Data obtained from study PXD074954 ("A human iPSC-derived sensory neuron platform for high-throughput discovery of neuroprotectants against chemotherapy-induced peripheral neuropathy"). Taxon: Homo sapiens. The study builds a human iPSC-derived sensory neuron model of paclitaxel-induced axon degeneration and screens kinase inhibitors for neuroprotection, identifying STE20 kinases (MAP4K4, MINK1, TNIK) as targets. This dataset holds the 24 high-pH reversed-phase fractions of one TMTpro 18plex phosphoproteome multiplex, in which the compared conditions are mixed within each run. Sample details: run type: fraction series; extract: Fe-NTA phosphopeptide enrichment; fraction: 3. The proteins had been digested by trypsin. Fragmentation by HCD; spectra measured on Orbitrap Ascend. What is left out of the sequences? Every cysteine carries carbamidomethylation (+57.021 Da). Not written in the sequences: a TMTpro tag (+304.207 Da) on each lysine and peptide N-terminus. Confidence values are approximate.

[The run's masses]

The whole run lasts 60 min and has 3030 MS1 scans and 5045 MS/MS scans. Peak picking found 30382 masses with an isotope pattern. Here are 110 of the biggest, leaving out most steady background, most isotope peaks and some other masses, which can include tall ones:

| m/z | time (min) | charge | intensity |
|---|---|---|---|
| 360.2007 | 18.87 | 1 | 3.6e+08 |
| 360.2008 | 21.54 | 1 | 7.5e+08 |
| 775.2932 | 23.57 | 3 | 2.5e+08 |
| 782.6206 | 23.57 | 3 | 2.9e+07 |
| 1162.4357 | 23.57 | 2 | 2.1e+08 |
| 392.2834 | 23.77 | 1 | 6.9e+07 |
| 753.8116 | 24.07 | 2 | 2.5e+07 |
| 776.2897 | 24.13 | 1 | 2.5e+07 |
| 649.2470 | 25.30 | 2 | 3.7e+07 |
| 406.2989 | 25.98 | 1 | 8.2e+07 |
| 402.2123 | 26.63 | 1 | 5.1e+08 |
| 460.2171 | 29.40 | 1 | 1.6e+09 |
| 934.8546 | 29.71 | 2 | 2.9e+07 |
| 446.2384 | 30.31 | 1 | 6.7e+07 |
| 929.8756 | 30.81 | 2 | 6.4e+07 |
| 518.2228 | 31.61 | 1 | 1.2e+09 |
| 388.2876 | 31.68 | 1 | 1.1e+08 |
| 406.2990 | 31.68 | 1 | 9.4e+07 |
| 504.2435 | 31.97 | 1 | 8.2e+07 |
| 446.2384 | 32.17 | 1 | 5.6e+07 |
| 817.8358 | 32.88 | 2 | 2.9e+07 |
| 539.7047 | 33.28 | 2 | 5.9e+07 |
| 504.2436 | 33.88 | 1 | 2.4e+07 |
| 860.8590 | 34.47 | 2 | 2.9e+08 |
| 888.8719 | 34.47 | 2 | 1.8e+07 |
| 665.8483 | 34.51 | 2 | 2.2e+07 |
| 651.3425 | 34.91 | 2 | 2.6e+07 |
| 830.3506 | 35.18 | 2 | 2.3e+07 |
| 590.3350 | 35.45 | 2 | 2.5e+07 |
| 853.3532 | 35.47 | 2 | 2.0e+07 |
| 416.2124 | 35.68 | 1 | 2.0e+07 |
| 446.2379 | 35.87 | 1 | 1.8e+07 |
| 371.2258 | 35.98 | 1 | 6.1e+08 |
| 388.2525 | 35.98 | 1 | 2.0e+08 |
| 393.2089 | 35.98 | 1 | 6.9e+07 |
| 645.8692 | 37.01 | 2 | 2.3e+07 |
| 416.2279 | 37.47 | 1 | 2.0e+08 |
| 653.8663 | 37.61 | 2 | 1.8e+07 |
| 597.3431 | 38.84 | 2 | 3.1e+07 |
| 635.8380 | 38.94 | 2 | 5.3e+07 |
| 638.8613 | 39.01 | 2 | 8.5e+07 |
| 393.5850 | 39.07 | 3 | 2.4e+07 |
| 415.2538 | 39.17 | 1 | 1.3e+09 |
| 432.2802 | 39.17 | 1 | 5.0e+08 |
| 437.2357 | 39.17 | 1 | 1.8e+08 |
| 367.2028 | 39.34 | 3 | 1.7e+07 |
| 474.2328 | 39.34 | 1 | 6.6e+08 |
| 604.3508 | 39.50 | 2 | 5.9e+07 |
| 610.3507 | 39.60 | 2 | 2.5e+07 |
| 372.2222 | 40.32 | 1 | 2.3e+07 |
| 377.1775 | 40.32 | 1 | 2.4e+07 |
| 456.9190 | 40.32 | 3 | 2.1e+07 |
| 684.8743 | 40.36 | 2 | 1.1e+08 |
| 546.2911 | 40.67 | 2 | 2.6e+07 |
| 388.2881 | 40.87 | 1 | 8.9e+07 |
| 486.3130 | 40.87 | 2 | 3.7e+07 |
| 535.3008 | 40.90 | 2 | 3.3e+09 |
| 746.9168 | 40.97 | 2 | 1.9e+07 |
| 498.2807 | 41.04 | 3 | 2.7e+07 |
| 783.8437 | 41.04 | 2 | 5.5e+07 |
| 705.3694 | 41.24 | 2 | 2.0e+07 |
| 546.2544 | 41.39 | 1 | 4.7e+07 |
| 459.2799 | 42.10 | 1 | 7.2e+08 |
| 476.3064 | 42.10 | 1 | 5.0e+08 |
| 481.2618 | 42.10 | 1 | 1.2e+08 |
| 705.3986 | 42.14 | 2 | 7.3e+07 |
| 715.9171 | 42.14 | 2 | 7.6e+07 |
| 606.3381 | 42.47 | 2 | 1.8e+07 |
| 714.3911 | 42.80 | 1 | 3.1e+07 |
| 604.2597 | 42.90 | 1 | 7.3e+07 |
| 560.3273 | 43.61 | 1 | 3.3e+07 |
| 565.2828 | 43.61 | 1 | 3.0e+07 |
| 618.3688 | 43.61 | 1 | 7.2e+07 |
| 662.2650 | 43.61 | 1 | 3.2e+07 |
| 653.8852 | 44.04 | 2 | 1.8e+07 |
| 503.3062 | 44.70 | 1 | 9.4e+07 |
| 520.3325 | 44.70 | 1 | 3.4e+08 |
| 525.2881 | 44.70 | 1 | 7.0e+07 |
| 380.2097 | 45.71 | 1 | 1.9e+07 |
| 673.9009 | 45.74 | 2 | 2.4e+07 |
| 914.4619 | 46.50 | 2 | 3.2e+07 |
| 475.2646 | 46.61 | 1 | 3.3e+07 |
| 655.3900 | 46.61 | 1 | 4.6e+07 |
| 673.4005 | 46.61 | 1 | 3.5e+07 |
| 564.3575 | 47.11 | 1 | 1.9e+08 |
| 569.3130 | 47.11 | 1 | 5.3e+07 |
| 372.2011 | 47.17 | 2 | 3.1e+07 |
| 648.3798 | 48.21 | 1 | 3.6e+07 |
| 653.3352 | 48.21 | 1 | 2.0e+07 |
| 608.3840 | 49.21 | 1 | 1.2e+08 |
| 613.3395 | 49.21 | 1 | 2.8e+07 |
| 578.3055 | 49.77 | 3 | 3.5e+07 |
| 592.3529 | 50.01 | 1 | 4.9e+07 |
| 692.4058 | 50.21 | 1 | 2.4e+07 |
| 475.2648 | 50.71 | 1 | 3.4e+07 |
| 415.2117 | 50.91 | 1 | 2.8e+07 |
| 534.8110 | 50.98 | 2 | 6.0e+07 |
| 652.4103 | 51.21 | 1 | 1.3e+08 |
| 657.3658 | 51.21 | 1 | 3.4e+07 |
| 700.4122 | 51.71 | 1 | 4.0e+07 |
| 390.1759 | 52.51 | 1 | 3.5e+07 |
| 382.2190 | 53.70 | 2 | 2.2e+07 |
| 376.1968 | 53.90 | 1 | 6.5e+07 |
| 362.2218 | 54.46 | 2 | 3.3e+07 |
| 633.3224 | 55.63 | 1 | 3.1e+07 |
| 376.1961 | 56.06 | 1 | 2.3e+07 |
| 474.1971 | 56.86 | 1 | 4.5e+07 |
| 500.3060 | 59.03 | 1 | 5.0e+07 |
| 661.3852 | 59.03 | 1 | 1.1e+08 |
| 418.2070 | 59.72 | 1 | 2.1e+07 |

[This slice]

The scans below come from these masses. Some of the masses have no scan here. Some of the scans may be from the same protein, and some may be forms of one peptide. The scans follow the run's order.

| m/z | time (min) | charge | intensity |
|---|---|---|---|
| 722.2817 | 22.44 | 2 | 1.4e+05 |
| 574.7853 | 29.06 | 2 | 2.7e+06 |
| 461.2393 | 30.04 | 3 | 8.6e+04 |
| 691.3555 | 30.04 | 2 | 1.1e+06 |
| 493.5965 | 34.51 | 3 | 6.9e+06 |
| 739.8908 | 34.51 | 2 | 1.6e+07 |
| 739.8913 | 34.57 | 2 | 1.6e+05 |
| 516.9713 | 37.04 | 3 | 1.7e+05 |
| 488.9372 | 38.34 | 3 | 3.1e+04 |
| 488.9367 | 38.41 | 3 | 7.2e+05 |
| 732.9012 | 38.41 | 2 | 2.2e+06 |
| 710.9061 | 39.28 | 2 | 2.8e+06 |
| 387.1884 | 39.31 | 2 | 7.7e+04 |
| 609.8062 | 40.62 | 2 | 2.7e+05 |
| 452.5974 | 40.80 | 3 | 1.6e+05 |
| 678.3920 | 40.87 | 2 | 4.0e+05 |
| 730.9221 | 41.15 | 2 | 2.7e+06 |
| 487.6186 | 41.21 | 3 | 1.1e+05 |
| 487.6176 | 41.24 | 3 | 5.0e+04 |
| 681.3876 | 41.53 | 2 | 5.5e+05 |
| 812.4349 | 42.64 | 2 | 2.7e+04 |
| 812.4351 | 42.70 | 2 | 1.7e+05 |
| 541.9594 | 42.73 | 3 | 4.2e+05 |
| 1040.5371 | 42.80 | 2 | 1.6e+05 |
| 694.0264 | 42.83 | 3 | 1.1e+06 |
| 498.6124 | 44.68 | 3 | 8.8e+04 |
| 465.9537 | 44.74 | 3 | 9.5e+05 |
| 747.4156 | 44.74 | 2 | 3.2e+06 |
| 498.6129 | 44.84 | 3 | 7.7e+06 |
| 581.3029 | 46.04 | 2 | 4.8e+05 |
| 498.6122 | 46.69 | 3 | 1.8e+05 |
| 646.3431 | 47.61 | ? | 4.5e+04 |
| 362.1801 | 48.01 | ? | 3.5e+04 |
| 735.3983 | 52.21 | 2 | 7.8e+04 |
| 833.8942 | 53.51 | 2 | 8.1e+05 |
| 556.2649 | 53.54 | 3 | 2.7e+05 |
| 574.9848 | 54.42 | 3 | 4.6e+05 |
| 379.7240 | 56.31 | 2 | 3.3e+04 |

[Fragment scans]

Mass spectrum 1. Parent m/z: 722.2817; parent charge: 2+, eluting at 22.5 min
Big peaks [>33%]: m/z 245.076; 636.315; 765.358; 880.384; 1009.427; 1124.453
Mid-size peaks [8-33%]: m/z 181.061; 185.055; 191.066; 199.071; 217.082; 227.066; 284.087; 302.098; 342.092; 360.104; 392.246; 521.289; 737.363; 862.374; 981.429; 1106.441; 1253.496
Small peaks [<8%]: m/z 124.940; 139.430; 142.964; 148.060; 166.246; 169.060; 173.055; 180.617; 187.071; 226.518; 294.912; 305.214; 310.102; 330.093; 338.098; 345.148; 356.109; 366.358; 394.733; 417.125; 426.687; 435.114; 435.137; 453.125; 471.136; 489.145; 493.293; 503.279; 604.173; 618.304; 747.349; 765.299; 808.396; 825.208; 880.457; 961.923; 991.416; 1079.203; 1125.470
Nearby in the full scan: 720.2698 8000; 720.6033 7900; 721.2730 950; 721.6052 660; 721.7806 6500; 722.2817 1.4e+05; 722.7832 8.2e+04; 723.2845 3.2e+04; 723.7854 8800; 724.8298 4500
Labelled peaks: 191.066 (y2 +GD); 435.137 (y4 +DE); 392.246 (b1 +S); 521.289 (b2 +E); 636.315 (b3 +D); 765.358 (b4 +E); 880.384 (b5 +D); 1009.427 (b6 +E); 1124.453 (b7 +D); 1253.496 (b8 +E); 173.055 (y2-H2O); 302.098 (y3-H2O); 417.125 (y4-H2O); 503.279 (b2-H2O); 618.304 (b3-H2O); 747.349 (b4-H2O); 862.374 (b5-H2O); 991.416 (b6-H2O); 1106.441 (b7-H2O); 493.293 (a2); 737.363 (a4); 981.429 (a6); 169.060 (internal EG-H2O); 187.071 (internal EG); 217.082 (internal ED-CO); 227.066 (internal ED-H2O); 245.076 (internal ED); 342.092 (internal DED-H2O); 360.104 (internal DED); 489.145 (internal EDED); 305.214 (tag ion)
Peptide: SEDEDEDEGD
Conf.: confident
Protein: Iroquois-class homeodomain protein IRX-2 (IRX2, Q9BZI1)

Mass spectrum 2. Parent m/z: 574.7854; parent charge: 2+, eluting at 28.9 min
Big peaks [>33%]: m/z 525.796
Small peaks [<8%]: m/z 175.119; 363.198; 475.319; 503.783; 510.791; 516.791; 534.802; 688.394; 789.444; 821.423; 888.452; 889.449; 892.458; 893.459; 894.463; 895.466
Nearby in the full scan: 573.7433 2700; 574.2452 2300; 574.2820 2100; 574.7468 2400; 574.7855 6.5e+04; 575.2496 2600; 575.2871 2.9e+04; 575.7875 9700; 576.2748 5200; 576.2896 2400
Labelled peaks: 175.119 (y1 +R); 363.198 (y3 +TS); 475.319 (b2 +GL); 688.394 (b5-H3PO4); 789.444 (b6-H3PO4); 525.796 (p-H3PO4^2)
Peptide: GLSGS[+79.9663]TSR
Conf.: possible
Alternatives: GLS[+79.9663]GSTSR - possible
These differ only in where the modification sits.
Protein: Pleckstrin homology domain-containing family A member 7 (PLEKHA7, Q6IQ23)

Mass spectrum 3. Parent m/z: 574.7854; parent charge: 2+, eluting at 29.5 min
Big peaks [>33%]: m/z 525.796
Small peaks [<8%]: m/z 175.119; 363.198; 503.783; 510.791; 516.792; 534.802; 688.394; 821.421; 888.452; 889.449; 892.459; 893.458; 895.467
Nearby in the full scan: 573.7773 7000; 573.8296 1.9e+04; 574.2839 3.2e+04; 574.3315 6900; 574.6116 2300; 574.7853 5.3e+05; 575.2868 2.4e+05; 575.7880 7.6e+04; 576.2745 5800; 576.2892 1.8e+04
Labelled peaks: 175.119 (y1 +R); 363.198 (y3 +TS); 688.394 (b5-H3PO4); 525.796 (p-H3PO4^2)
Peptide: GLSGS[+79.9663]TSR
Conf.: possible
Alternatives: GLS[+79.9663]GSTSR - possible
These differ only in where the modification sits.
Protein: Pleckstrin homology domain-containing family A member 7 (PLEKHA7, Q6IQ23)

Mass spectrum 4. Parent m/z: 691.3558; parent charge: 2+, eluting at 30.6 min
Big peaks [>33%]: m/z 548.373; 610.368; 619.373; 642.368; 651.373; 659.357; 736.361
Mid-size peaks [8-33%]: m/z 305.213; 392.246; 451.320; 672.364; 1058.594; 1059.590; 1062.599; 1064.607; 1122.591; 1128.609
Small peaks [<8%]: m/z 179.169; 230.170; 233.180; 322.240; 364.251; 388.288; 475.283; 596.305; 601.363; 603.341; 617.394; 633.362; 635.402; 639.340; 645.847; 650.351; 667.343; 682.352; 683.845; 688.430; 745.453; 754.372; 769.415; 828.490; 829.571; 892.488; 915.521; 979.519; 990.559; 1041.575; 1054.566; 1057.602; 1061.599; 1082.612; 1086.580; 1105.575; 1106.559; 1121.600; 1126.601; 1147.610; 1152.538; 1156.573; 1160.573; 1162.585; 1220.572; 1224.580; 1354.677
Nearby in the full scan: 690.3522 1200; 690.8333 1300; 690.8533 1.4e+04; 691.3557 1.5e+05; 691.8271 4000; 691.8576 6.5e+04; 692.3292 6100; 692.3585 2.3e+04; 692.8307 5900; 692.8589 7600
Labelled peaks: 451.320 (y1 +K); 548.373 (y2 +P); 392.246 (b1 +S); 596.305 (b3 +M[+15.9949]G); 667.343 (b4 +A); 617.394 (y3-H3PO4); 688.430 (y4-H3PO4); 745.453 (y5-H3PO4); 892.488 (y6-H3PO4); 475.283 (b2-CH4SO); 603.341 (b4-CH4SO); 736.361 (b5-H3PO4); 364.251 (a1); 642.368 (p-H3PO4^2); 659.357 (p-CH4SO^2); 682.352 (p-H2O^2); 305.213 (tag ion)
Peptide: SM[+15.9949]GAS[+79.9663]PK
Conf.: confident
Protein: E3 ubiquitin-protein ligase HECW2 (HECW2, Q9P2P5)

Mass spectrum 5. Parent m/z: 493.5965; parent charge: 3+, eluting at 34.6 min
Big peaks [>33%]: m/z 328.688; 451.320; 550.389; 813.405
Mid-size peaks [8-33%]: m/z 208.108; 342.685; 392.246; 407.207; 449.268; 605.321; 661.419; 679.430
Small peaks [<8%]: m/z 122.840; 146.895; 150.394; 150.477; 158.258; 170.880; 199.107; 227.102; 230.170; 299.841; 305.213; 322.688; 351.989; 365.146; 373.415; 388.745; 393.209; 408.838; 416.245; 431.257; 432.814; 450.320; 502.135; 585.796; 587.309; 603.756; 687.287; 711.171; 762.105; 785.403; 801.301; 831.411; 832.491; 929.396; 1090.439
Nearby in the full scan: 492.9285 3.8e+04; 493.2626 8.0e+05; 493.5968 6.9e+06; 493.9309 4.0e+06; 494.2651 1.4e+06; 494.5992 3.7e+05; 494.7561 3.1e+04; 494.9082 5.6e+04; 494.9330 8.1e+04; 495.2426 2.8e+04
Labelled peaks: 451.320 (y1 +K); 550.389 (y2 +V); 679.430 (y3 +E); 388.745 (y4^2 +P); 392.246 (b1 +S); 449.268 (b2 +G); 929.396 (b6); 661.419 (y3-H2O); 431.257 (b2-H2O); 605.321 (b4-H3PO4); 831.411 (b6-H3PO4); 199.107 (internal PE-CO); 227.102 (internal PE); 305.213 (tag ion)
Peptide: SGSS[+79.9663]PEVK
Conf.: probable
Alternatives: SGS[+79.9663]SPEVK - unlikely
These differ only in where the modification sits.
Protein: Serine/arginine repetitive matrix protein 2 (SRRM2, Q9UQ35)

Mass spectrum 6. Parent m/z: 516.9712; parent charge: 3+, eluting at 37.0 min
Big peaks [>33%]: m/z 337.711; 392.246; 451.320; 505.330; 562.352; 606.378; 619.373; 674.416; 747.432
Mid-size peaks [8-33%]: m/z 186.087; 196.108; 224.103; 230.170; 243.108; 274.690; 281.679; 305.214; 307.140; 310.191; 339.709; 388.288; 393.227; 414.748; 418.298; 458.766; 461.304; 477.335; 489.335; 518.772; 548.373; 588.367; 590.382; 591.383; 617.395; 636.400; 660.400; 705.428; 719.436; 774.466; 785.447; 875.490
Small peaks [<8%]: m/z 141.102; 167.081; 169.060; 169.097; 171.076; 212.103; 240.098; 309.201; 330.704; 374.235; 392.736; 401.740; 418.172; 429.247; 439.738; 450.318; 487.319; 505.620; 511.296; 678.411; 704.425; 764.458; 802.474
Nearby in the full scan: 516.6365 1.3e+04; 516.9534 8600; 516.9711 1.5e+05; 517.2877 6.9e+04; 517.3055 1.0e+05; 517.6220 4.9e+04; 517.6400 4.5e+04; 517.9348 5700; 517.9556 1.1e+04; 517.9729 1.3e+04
Labelled peaks: 451.320 (y1 +K); 548.373 (y2 +P); 274.690 (y2^2); 617.395 (y3 +S[-18.0106]); 309.201 (y3^2); 674.416 (y4 +G); 337.711 (y4^2); 802.474 (y5 +Q); 401.740 (y5^2); 392.246 (b1 +S); 505.330 (b2 +L); 562.352 (b3 +G); 619.373 (b4 +G); 747.432 (b5 +Q); 875.490 (b6 +Q); 785.447 (y5-NH3); 392.736 (y5-H2O^2); 393.227 (y5-NH3^2); 487.319 (b2-H2O); 477.335 (a2); 591.383 (a4); 719.436 (a5); 511.296 (p-NH3^3); 167.081 (internal S[-18.0106]P); 186.087 (internal GQ); 224.103 (internal GS[-18.0106]P); 243.108 (internal GGQ); 305.214 (tag ion)
Peptide: SLGGQQGS[-18.0106]PK
Conf.: probable
Protein: IQ motif and SEC7 domain-containing protein 1 (IQSEC1, Q6DN90)

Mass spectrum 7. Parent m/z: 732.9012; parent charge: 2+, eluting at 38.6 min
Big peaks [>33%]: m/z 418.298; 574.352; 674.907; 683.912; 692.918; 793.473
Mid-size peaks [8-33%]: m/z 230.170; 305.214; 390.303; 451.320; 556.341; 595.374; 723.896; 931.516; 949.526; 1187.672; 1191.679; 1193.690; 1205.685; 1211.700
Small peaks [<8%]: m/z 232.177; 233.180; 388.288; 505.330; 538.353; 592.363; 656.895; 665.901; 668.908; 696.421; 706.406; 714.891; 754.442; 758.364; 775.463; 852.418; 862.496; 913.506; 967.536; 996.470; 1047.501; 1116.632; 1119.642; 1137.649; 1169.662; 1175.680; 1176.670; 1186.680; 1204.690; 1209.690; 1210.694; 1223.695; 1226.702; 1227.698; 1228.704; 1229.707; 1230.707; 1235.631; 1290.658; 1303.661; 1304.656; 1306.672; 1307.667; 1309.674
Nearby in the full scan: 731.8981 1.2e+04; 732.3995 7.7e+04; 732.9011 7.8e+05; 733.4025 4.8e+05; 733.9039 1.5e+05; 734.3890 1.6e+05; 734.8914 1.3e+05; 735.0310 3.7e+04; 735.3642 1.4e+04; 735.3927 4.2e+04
Labelled peaks: 451.320 (y1 +K); 538.353 (y2 +S); 595.374 (y3 +G); 696.421 (y4 +T); 793.473 (y5 +P); 1047.501 (y7 +SS[+79.9663]); 418.298 (b1 +I); 505.330 (b2 +S); 775.463 (y5-H2O); 862.496 (y6-H3PO4); 949.526 (y7-H3PO4); 574.352 (b3-H3PO4); 852.418 (b5-H2O); 996.470 (b7-H2O); 390.303 (a1); 683.912 (p-H3PO4^2); 723.896 (p-H2O^2); 305.214 (tag ion)
Peptide: ISS[+79.9663]PTGSK
Conf.: confident
Protein: Prohibitin-2 (PHB2, Q99623)

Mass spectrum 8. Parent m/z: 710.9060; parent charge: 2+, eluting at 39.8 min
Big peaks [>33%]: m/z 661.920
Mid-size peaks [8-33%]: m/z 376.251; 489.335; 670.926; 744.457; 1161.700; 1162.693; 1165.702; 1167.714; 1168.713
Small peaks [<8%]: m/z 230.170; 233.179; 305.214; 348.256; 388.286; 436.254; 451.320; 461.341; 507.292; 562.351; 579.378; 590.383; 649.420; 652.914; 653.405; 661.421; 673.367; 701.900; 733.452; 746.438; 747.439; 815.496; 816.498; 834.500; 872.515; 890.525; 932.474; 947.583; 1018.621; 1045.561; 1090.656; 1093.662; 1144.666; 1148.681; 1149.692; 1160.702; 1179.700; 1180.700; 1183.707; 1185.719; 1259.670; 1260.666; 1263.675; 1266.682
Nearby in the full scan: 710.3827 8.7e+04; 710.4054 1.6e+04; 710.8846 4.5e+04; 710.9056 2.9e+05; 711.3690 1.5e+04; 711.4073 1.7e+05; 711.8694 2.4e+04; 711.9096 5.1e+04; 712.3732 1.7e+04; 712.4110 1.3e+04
Labelled peaks: 451.320 (y1 +K); 579.378 (y3 +GA); 932.474 (y6 +TAT[+79.9663]); 1045.561 (y7 +L); 376.251 (b1 +A); 489.335 (b2 +L); 590.383 (b3 +T); 661.421 (b4 +A); 562.351 (y3-NH3); 733.452 (y5-H3PO4); 834.500 (y6-H3PO4); 947.583 (y7-H3PO4); 744.457 (b5-H3PO4); 872.515 (b7-H3PO4); 348.256 (a1); 461.341 (a2); 661.920 (p-H3PO4^2); 701.900 (p-H2O^2); 305.214 (tag ion)
Peptide: ALTAT[+79.9663]GAK
Conf.: possible
Alternatives: LATAT[+79.9663]GAK - unlikely
Two adjacent residues could be the other way round.

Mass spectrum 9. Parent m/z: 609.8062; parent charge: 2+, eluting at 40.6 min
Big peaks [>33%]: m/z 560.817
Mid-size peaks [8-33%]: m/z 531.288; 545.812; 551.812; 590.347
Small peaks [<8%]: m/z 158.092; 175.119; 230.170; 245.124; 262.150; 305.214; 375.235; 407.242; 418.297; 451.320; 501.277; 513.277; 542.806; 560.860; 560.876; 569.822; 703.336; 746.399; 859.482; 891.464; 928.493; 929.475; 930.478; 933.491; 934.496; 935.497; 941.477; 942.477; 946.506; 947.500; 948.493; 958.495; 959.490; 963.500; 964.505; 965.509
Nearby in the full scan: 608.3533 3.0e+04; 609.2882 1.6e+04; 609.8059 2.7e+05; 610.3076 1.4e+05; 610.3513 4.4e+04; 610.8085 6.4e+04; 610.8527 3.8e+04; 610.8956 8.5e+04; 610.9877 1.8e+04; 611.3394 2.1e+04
Labelled peaks: 175.119 (y1 +R); 262.150 (y2 +S); 375.235 (y3 +L); 418.297 (b1 +L); 590.347 (b3 +GD); 158.092 (y1-NH3); 245.124 (y2-NH3); 531.288 (y5-H3PO4); 703.336 (y7-H3PO4); 746.399 (b5-H3PO4); 859.482 (b6-H3PO4); 560.817 (p-H3PO4^2); 305.214 (tag ion)
Peptide: LGDSS[+79.9663]LSR
Conf.: possible
Alternatives: LGDS[+79.9663]SLSR - possible
These differ only in where the modification sits.
Protein: Eukaryotic translation initiation factor 3 subunit A (EIF3A, Q14152)

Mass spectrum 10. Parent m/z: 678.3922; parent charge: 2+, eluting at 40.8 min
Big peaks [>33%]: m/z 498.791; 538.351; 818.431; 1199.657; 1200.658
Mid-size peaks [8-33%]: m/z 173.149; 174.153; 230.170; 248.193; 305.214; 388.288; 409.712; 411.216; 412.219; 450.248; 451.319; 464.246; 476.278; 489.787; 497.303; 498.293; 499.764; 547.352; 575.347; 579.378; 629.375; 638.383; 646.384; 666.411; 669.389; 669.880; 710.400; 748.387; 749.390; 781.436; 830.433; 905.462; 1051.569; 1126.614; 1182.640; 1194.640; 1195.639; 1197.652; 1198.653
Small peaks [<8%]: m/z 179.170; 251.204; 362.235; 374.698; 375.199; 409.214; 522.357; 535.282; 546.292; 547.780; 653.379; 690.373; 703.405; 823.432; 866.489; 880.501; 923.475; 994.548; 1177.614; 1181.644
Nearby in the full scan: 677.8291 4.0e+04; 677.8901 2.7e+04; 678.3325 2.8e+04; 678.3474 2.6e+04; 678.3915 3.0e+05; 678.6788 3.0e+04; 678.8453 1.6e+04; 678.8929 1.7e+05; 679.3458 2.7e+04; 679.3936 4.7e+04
Labelled peaks: 451.319 (y1 +K); 538.351 (y2 +S); 653.379 (y3 +D); 710.400 (y4 +G); 781.436 (y5 +A); 880.501 (y6 +V); 994.548 (y7 +N); 362.235 (b1 +G); 476.278 (b2 +N); 575.347 (b3 +V); 646.384 (b4 +A); 703.405 (b5 +G); 818.431 (b6 +D); 905.462 (b7 +S); 547.352 (a3); 669.389 (p-H2O^2); 669.880 (p-NH3^2); 305.214 (tag ion)
Peptide: GNVAGDSK
Conf.: confident
Protein: Elongation factor 1-alpha 1 (EEF1A1, P68104) (or a close relative)

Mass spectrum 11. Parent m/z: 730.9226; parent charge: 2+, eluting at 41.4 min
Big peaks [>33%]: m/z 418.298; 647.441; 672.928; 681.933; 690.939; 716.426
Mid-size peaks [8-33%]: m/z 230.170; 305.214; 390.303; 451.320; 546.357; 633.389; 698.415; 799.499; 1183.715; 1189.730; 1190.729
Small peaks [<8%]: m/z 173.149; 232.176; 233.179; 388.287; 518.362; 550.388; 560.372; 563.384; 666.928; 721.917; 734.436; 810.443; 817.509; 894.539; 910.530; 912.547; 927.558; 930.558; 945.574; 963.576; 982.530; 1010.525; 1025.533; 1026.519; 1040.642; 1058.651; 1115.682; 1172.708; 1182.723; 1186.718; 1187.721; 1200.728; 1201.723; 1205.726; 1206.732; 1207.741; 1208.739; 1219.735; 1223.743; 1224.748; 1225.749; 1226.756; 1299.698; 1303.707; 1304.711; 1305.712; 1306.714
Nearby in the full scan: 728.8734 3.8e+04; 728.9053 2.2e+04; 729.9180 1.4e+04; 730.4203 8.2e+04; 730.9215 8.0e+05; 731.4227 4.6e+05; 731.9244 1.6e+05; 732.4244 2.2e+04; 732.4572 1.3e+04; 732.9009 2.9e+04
Labelled peaks: 451.320 (y1 +K); 550.388 (y2 +V); 647.441 (y3 +P); 418.298 (b1 +I); 546.357 (b2 +Q); 633.389 (b3 +S); 1010.525 (b6 +T[+79.9663]PV); 810.443 (y4-H2O); 817.509 (y5-H3PO4); 945.574 (y6-H3PO4); 1025.533 (y6-H2O); 1026.519 (y6-NH3); 716.426 (b4-H3PO4); 912.547 (b6-H3PO4); 390.303 (a1); 518.362 (a2); 982.530 (a6); 681.933 (p-H3PO4^2); 721.917 (p-H2O^2); 305.214 (tag ion)
Peptide: IQST[+79.9663]PVK
Conf.: confident
Protein: Ras-related protein Rab-1A (RAB1A, P62820)

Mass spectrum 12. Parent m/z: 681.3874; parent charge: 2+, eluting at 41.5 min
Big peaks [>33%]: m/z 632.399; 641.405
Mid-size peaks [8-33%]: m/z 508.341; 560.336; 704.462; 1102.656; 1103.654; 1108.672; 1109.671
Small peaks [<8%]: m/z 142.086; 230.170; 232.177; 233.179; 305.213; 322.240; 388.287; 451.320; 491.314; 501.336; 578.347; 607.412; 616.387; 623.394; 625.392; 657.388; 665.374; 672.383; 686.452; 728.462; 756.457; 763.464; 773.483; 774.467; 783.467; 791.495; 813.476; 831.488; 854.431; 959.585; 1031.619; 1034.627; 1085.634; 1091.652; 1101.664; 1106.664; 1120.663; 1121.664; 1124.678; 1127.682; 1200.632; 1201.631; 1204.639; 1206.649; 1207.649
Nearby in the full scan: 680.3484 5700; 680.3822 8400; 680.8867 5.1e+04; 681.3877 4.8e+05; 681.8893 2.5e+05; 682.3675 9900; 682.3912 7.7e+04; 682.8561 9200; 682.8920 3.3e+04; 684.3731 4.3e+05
Labelled peaks: 451.320 (y1 +K); 508.341 (y2 +G); 763.464 (y5 +PSA); 854.431 (b5); 491.314 (y2-NH3); 501.336 (b2-H3PO4); 756.457 (b5-H3PO4); 813.476 (b6-H3PO4); 632.399 (p-H3PO4^2); 672.383 (p-H2O^2); 305.213 (tag ion)
Peptide: LT[+79.9663]PSAGK
Conf.: probable
Protein: Proliferation marker protein Ki-67 (MKI67, P46013)

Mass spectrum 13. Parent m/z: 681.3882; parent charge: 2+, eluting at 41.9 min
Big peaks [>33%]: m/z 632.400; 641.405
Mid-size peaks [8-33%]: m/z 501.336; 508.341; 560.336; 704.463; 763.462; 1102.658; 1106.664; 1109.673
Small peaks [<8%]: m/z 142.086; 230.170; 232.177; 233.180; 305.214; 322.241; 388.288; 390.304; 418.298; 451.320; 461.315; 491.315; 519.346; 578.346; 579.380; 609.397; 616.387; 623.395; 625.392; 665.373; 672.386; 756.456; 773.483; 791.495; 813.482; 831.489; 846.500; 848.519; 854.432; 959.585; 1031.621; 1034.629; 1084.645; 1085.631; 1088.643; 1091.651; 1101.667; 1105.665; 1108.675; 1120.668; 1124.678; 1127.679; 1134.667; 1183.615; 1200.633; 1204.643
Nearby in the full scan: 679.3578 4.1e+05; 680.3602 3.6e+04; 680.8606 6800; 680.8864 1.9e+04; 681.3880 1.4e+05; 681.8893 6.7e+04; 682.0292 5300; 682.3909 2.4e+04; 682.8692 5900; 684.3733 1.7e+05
The same precursor as scan 12 and at about the same time. Recurring here: scan 12's b5, y1, y2 and y5.
Labelled peaks: 451.320 (y1 +K); 508.341 (y2 +G); 579.380 (y3 +A); 763.462 (y5 +PS); 418.298 (b1 +L); 854.432 (b5); 491.315 (y2-NH3); 846.500 (y6-H3PO4); 501.336 (b2-H3PO4); 756.456 (b5-H3PO4); 813.482 (b6-H3PO4); 390.304 (a1); 632.400 (p-H3PO4^2); 672.386 (p-H2O^2); 305.214 (tag ion)
Peptide: LT[+79.9663]PSAGK
Conf.: probable
Protein: Proliferation marker protein Ki-67 (MKI67, P46013)

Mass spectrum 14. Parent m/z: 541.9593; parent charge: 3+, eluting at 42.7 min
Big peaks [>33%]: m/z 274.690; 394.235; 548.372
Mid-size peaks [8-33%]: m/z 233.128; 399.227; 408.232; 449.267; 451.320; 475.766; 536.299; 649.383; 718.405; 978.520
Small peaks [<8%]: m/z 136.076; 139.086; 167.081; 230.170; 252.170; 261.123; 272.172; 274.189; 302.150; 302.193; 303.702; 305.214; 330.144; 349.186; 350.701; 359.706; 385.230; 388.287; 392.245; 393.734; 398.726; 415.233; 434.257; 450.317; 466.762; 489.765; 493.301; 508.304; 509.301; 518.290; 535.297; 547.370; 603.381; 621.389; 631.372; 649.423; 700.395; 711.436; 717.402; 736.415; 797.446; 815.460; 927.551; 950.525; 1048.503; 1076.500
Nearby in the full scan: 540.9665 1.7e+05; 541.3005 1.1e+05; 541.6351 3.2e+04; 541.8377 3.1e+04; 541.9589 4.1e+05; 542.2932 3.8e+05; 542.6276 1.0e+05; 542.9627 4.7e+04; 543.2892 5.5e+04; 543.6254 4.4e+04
Labelled peaks: 451.320 (y1 +K); 548.372 (y2 +P); 274.690 (y2^2); 711.436 (y3 +Y); 392.245 (b1 +S); 449.267 (b2 +G); 536.299 (b3 +S); 649.383 (b4 +I); 1076.500 (b7 +S[+79.9663]PY); 518.290 (b3-H2O); 631.372 (b4-H2O); 718.405 (b5-H3PO4); 815.460 (b6-H3PO4); 978.520 (b7-H3PO4); 508.304 (a3); 621.389 (a4); 1048.503 (a7); 509.301 (p-H3PO4^3); 233.128 (internal PY-CO); 261.123 (internal PY); 136.076 (imm Y); 305.214 (tag ion)
Peptide: SGSIS[+79.9663]PYPK
Conf.: confident
Protein: Serine/arginine repetitive matrix protein 2 (SRRM2, Q9UQ35)

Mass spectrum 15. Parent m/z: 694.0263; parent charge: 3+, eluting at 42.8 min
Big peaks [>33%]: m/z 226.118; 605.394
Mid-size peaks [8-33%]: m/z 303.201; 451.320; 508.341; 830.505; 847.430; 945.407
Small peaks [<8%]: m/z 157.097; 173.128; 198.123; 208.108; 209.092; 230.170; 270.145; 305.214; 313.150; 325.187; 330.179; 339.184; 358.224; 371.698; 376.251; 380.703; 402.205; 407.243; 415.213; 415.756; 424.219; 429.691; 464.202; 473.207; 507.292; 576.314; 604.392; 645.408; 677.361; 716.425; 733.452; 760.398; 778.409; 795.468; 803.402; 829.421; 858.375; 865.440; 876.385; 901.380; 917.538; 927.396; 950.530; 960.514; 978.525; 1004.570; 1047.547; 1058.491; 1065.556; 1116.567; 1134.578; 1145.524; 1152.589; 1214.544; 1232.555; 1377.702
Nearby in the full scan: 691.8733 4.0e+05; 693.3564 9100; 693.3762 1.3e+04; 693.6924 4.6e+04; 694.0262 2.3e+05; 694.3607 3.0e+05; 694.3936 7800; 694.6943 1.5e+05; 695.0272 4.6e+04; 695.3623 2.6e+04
Labelled peaks: 451.320 (y1 +K); 508.341 (y2 +G); 605.394 (y3 +P); 303.201 (y3^2); 733.452 (y4 +Q); 830.505 (y5 +P); 415.756 (y5^2); 917.538 (y6 +S); 1004.570 (y7 +S); 376.251 (b1 +A); 507.292 (b2 +M); 876.385 (b5 +S[+79.9663]TT); 716.425 (y4-NH3); 407.243 (y5-NH3^2); 576.314 (b3-H3PO4); 677.361 (b4-H3PO4); 778.409 (b5-H3PO4); 858.375 (b5-H2O); 865.440 (b6-H3PO4); 945.407 (b6-H2O); 978.525 (b7-H3PO4); 1058.491 (b7-H2O); 1065.556 (b8-H3PO4); 1145.524 (b8-H2O); 1152.589 (b9-H3PO4); 1232.555 (b9-H2O); 1377.702 (b11-H3PO4); 198.123 (internal PQ-CO); 226.118 (internal PQ); 313.150 (internal SPQ); 305.214 (tag ion)
Peptide: AMS[+79.9663]TTSISSPQPGK
Conf.: probable
Protein: Drebrin-like protein (DBNL, Q9UJU6)

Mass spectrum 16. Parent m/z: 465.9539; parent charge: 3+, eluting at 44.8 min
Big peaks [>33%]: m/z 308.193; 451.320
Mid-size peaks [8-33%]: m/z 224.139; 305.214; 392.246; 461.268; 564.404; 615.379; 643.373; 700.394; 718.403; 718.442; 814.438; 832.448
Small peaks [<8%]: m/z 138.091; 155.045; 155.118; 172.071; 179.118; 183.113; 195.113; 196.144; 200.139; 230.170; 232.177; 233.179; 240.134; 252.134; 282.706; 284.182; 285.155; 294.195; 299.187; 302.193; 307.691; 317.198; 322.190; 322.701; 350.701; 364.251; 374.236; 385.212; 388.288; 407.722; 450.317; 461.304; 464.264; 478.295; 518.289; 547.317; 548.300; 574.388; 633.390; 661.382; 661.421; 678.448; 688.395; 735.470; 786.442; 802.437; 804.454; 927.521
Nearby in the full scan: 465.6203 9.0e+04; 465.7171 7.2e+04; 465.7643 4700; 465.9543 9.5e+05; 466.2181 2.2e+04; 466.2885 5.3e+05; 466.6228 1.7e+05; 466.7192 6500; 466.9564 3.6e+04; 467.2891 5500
Labelled peaks: 451.320 (y1 +K); 564.404 (y2 +L); 282.706 (y2^2); 678.448 (y3 +N); 735.470 (y4 +G); 392.246 (b1 +S); 461.268 (b2 +S[-18.0106]); 548.300 (b3 +S); 661.382 (b4 +L); 718.403 (b5 +G); 832.448 (b6 +N); 661.421 (y3-NH3); 718.442 (y4-NH3); 643.373 (b4-H2O); 700.394 (b5-H2O); 814.438 (b6-H2O); 927.521 (b7-H2O); 364.251 (a1); 633.390 (a4); 804.454 (a6); 172.071 (internal GN); 285.155 (internal LGN); 305.214 (tag ion)
Peptide: SS[-18.0106]SLGNLK
Conf.: possible
Alternatives: SSS[-18.0106]LGNLK - unlikely
These differ only in where the modification sits.
Protein: Isoform 2 of Liprin-beta-1 (PPFIBP1, Q86W92-2) (or a close relative)

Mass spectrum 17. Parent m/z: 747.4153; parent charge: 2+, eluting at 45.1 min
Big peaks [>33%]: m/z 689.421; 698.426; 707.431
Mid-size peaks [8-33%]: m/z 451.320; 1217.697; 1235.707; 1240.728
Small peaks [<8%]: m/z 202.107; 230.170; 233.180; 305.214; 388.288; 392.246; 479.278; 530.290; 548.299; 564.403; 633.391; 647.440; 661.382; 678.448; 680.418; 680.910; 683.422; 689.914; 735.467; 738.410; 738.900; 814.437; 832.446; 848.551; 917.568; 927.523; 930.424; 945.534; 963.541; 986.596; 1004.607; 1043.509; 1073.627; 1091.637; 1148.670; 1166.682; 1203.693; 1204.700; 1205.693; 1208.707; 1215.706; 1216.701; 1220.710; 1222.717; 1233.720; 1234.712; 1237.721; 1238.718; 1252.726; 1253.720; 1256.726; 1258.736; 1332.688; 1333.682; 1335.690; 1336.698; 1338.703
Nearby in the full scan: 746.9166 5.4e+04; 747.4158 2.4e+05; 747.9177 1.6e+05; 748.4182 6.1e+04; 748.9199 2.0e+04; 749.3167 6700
Labelled peaks: 451.320 (y1 +K); 564.403 (y2 +L); 678.448 (y3 +N); 735.467 (y4 +G); 848.551 (y5 +L); 392.246 (b1 +S); 479.278 (b2 +S); 930.424 (b6); 1043.509 (b7 +L); 917.568 (y6-H3PO4); 1004.607 (y7-H3PO4); 548.299 (b3-H3PO4); 661.382 (b4-H3PO4); 832.446 (b6-H3PO4); 945.534 (b7-H3PO4); 698.426 (p-H3PO4^2); 738.410 (p-H2O^2); 738.900 (p-NH3^2); 305.214 (tag ion)
Peptide: SSS[+79.9663]LGNLK
Conf.: confident
Protein: Isoform 2 of Liprin-beta-1 (PPFIBP1, Q86W92-2) (or a close relative)

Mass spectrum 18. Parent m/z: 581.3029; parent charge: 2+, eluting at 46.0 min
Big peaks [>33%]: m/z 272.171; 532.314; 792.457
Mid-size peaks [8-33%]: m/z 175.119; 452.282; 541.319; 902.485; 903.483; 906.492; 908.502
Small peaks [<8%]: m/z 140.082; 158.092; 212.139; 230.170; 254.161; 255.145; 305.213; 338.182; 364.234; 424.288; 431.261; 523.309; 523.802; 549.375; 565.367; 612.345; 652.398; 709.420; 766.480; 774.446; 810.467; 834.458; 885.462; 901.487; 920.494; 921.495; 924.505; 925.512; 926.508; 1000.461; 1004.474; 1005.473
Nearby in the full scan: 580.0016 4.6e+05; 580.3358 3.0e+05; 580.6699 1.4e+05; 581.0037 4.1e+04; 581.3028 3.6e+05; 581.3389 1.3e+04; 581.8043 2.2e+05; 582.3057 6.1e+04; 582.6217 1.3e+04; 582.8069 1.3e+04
Labelled peaks: 175.119 (y1 +R); 272.171 (y2 +P); 452.282 (b1 +F); 565.367 (b2 +I); 652.398 (b3 +S); 709.420 (b4 +G); 158.092 (y1-NH3); 254.161 (y2-H2O); 255.145 (y2-NH3); 612.345 (y6-H3PO4); 792.457 (b5-H3PO4); 424.288 (a1); 532.314 (p-H3PO4^2); 305.213 (tag ion)
Peptide: FISGT[+79.9663]PR
Conf.: confident
Protein: DDB1- and CUL4-associated factor 1 (DCAF1, Q9Y4B6)

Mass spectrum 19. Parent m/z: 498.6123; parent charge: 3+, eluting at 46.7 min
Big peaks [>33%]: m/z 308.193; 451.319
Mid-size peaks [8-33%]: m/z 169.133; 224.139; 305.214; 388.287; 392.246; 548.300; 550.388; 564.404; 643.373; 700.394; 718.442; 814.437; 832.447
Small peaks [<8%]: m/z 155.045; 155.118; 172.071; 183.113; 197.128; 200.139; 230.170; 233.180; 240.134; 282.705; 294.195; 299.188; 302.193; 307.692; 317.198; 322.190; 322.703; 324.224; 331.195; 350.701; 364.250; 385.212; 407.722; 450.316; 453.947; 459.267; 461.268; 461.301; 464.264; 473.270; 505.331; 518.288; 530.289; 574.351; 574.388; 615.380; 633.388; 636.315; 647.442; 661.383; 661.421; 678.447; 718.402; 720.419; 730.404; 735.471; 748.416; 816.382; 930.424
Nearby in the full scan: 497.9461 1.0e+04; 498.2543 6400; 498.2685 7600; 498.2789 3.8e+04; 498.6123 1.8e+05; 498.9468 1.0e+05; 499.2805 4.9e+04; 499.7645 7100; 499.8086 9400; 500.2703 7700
The same neutral mass as scan 17, at another charge, but 2 min later. A modification may sit on another residue here, which would move the fragments between the two sites. Recurring here: that scan's b1, b6, y1, y2, y3 and y4.
Labelled peaks: 451.319 (y1 +K); 564.404 (y2 +L); 282.705 (y2^2); 678.447 (y3 +N); 735.471 (y4 +G); 392.246 (b1 +S); 816.382 (b5); 930.424 (b6 +N); 661.421 (y3-NH3); 718.442 (y4-NH3); 461.268 (b2-H3PO4); 548.300 (b3-H3PO4); 661.383 (b4-H3PO4); 718.402 (b5-H3PO4); 832.447 (b6-H3PO4); 364.250 (a1); 172.071 (internal GN); 305.214 (tag ion)
Peptide: SS[+79.9663]SLGNLK
Conf.: possible
Alternatives: SSS[+79.9663]LGNLK - possible
These differ only in where the modification sits.
Protein: Isoform 2 of Liprin-beta-1 (PPFIBP1, Q86W92-2) (or a close relative)

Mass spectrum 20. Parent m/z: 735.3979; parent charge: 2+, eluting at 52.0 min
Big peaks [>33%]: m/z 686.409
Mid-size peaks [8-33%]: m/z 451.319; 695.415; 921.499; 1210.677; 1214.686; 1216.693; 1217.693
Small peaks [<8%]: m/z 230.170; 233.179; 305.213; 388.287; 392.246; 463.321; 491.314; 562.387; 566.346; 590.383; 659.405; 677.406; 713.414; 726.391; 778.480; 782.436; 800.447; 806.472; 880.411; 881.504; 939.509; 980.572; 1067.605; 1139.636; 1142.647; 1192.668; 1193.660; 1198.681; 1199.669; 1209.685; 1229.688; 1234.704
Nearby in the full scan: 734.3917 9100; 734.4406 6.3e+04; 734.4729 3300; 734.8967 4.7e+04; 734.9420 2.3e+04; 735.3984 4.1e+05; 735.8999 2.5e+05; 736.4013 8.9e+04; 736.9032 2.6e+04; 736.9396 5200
Labelled peaks: 451.319 (y1 +K); 566.346 (y2 +D); 713.414 (y3 +F); 880.411 (y4 +S[+79.9663]); 392.246 (b1 +S); 491.314 (b2 +V); 590.383 (b3 +V); 782.436 (y4-H3PO4); 881.504 (y5-H3PO4); 980.572 (y6-H3PO4); 659.405 (b4-H3PO4); 806.472 (b5-H3PO4); 921.499 (b6-H3PO4); 463.321 (a2); 562.387 (a3); 686.409 (p-H3PO4^2); 726.391 (p-H2O^2); 305.213 (tag ion)
Peptide: SVVS[+79.9663]FDK
Conf.: confident
Protein: Scaffold attachment factor B1 (SAFB, Q15424)

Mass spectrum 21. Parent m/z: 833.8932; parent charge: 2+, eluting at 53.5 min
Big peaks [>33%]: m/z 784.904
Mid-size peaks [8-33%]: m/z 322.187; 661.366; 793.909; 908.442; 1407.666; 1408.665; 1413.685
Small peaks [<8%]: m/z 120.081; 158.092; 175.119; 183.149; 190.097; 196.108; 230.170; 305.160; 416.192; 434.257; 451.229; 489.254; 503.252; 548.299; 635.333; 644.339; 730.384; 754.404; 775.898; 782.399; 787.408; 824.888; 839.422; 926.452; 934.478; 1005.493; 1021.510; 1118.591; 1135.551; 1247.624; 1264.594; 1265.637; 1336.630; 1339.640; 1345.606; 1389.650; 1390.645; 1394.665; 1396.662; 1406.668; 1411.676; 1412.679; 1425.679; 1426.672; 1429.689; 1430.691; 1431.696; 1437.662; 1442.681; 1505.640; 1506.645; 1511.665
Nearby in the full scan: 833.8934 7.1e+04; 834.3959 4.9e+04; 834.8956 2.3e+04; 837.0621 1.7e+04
Labelled peaks: 175.119 (y1 +R); 322.187 (y2 +F); 451.229 (y3 +E); 661.366 (y5 +PL); 434.257 (b1 +E); 548.299 (b2 +N); 635.333 (b3 +S); 782.399 (b4 +F); 839.422 (b5 +G); 1345.606 (b9); 158.092 (y1-NH3); 305.160 (y2-NH3); 644.339 (y5-NH3); 730.384 (y6-H3PO4); 787.408 (y7-H3PO4); 934.478 (y8-H3PO4); 1021.510 (y9-H3PO4); 1135.551 (y10-H3PO4); 908.442 (b6-H3PO4); 1005.493 (b7-H3PO4); 1247.624 (b9-H3PO4); 754.404 (a4); 784.904 (p-H3PO4^2); 824.888 (p-H2O^2); 120.081 (imm F)
Peptide: ENSFGS[+79.9663]PLEFR
Conf.: confident
Protein: Serine/arginine repetitive matrix protein 2 (SRRM2, Q9UQ35)

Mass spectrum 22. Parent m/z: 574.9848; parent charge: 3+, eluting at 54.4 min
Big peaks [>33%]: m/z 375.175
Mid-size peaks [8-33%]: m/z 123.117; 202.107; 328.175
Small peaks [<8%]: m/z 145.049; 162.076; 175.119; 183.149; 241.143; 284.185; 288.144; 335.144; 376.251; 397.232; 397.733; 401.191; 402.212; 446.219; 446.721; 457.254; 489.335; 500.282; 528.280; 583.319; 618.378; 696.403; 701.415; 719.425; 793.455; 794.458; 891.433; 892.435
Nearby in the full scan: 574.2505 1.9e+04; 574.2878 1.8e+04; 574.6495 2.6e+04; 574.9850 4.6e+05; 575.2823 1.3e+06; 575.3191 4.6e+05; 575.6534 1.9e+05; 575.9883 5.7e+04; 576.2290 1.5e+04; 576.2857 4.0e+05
Labelled peaks: 175.119 (y1 +R); 500.282 (y4 +PVE); 891.433 (y7 +PIT[+79.9663]); 446.219 (y7^2); 376.251 (b1 +A); 489.335 (b2 +L); 618.378 (b3 +E); 719.425 (b4 +T); 583.319 (y5-H3PO4); 696.403 (y6-H3PO4); 793.455 (y7-H3PO4); 397.232 (y7-H3PO4^2); 701.415 (b4-H2O)
Peptide: ALETIPIT[+79.9663]PVER
Conf.: confident
Protein: Bridge-like lipid transfer protein family member 1 (BLTP1, Q2LD37)

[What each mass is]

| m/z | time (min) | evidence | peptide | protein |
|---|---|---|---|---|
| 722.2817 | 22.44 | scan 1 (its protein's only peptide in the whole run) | SEDEDEDEGD | IRX2 (rests on one peptide) |
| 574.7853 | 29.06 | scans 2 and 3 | GLSGS[+79.9663]TSR (site uncertain) | PLEKHA7 |
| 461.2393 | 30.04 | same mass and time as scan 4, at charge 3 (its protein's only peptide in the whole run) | SM[+15.9949]GAS[+79.9663]PK | HECW2 (rests on one peptide) |
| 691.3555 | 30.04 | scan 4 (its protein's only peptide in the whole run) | SM[+15.9949]GAS[+79.9663]PK | HECW2 (rests on one peptide) |
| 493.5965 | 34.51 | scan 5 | SGSS[+79.9663]PEVK (site uncertain) | SRRM2 |
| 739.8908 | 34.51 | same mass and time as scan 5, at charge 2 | SGSS[+79.9663]PEVK (site uncertain) | SRRM2 |
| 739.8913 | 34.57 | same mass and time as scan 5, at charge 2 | SGSS[+79.9663]PEVK (site uncertain) | SRRM2 |
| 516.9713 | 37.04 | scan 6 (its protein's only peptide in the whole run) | SLGGQQGS[-18.0106]PK | IQSEC1 (rests on one peptide) |
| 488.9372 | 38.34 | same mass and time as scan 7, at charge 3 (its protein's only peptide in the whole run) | ISS[+79.9663]PTGSK | PHB2 (rests on one peptide) |
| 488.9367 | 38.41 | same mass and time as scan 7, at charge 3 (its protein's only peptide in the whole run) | ISS[+79.9663]PTGSK | PHB2 (rests on one peptide) |
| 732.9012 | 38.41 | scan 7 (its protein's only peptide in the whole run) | ISS[+79.9663]PTGSK | PHB2 (rests on one peptide) |
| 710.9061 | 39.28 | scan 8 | ALTAT[+79.9663]GAK (uncertain) | - |
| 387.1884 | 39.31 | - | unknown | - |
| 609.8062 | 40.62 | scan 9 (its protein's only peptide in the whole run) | LGDSS[+79.9663]LSR (site uncertain) | EIF3A (rests on one peptide) |
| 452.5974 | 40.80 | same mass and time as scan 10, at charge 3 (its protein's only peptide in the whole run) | GNVAGDSK | EEF1A1 (or a close relative) (rests on one peptide) |
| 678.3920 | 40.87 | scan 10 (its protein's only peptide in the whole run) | GNVAGDSK | EEF1A1 (or a close relative) (rests on one peptide) |
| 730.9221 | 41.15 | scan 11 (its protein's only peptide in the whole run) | IQST[+79.9663]PVK | RAB1A (rests on one peptide) |
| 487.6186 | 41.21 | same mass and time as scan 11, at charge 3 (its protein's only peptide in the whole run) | IQST[+79.9663]PVK | RAB1A (rests on one peptide) |
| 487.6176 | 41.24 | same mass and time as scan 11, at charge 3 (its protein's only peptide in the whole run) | IQST[+79.9663]PVK | RAB1A (rests on one peptide) |
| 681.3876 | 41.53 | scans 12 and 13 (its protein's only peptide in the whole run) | LT[+79.9663]PSAGK | MKI67 (rests on one peptide) |
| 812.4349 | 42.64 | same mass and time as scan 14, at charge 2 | SGSIS[+79.9663]PYPK | SRRM2 |
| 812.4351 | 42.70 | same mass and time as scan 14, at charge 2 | SGSIS[+79.9663]PYPK | SRRM2 |
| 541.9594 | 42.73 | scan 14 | SGSIS[+79.9663]PYPK | SRRM2 |
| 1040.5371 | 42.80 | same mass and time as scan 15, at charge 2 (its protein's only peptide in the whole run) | AMS[+79.9663]TTSISSPQPGK | DBNL (rests on one peptide) |
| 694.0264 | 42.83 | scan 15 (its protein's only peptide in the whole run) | AMS[+79.9663]TTSISSPQPGK | DBNL (rests on one peptide) |
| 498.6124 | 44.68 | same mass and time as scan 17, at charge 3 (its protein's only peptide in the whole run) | SSS[+79.9663]LGNLK | PPFIBP1 (or a close relative) (rests on one peptide) |
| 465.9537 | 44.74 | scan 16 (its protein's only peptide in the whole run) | SS[-18.0106]SLGNLK (site uncertain) | PPFIBP1 (or a close relative) (rests on one peptide) |
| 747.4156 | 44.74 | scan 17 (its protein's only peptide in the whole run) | SSS[+79.9663]LGNLK | PPFIBP1 (or a close relative) (rests on one peptide) |
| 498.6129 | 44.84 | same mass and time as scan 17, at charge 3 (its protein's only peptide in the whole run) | SSS[+79.9663]LGNLK | PPFIBP1 (or a close relative) (rests on one peptide) |
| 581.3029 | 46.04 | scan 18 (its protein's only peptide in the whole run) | FISGT[+79.9663]PR | DCAF1 (rests on one peptide) |
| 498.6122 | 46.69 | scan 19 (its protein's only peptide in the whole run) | SS[+79.9663]SLGNLK (site uncertain) | PPFIBP1 (or a close relative) (rests on one peptide) |
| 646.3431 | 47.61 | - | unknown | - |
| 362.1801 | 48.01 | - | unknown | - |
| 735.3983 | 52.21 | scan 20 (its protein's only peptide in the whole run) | SVVS[+79.9663]FDK | SAFB (rests on one peptide) |
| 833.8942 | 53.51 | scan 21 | ENSFGS[+79.9663]PLEFR | SRRM2 |
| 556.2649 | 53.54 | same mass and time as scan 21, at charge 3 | ENSFGS[+79.9663]PLEFR | SRRM2 |
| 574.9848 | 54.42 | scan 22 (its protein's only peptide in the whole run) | ALETIPIT[+79.9663]PVER | BLTP1 (rests on one peptide) |
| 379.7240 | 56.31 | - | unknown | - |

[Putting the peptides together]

- Scans 5, 14 and 21: 3 peptides of Serine/arginine repetitive matrix protein 2 (SRRM2, Q9UQ35). These scans cover residues 990-998, 1324-1334 and 1598-1605 of its 2752 residues.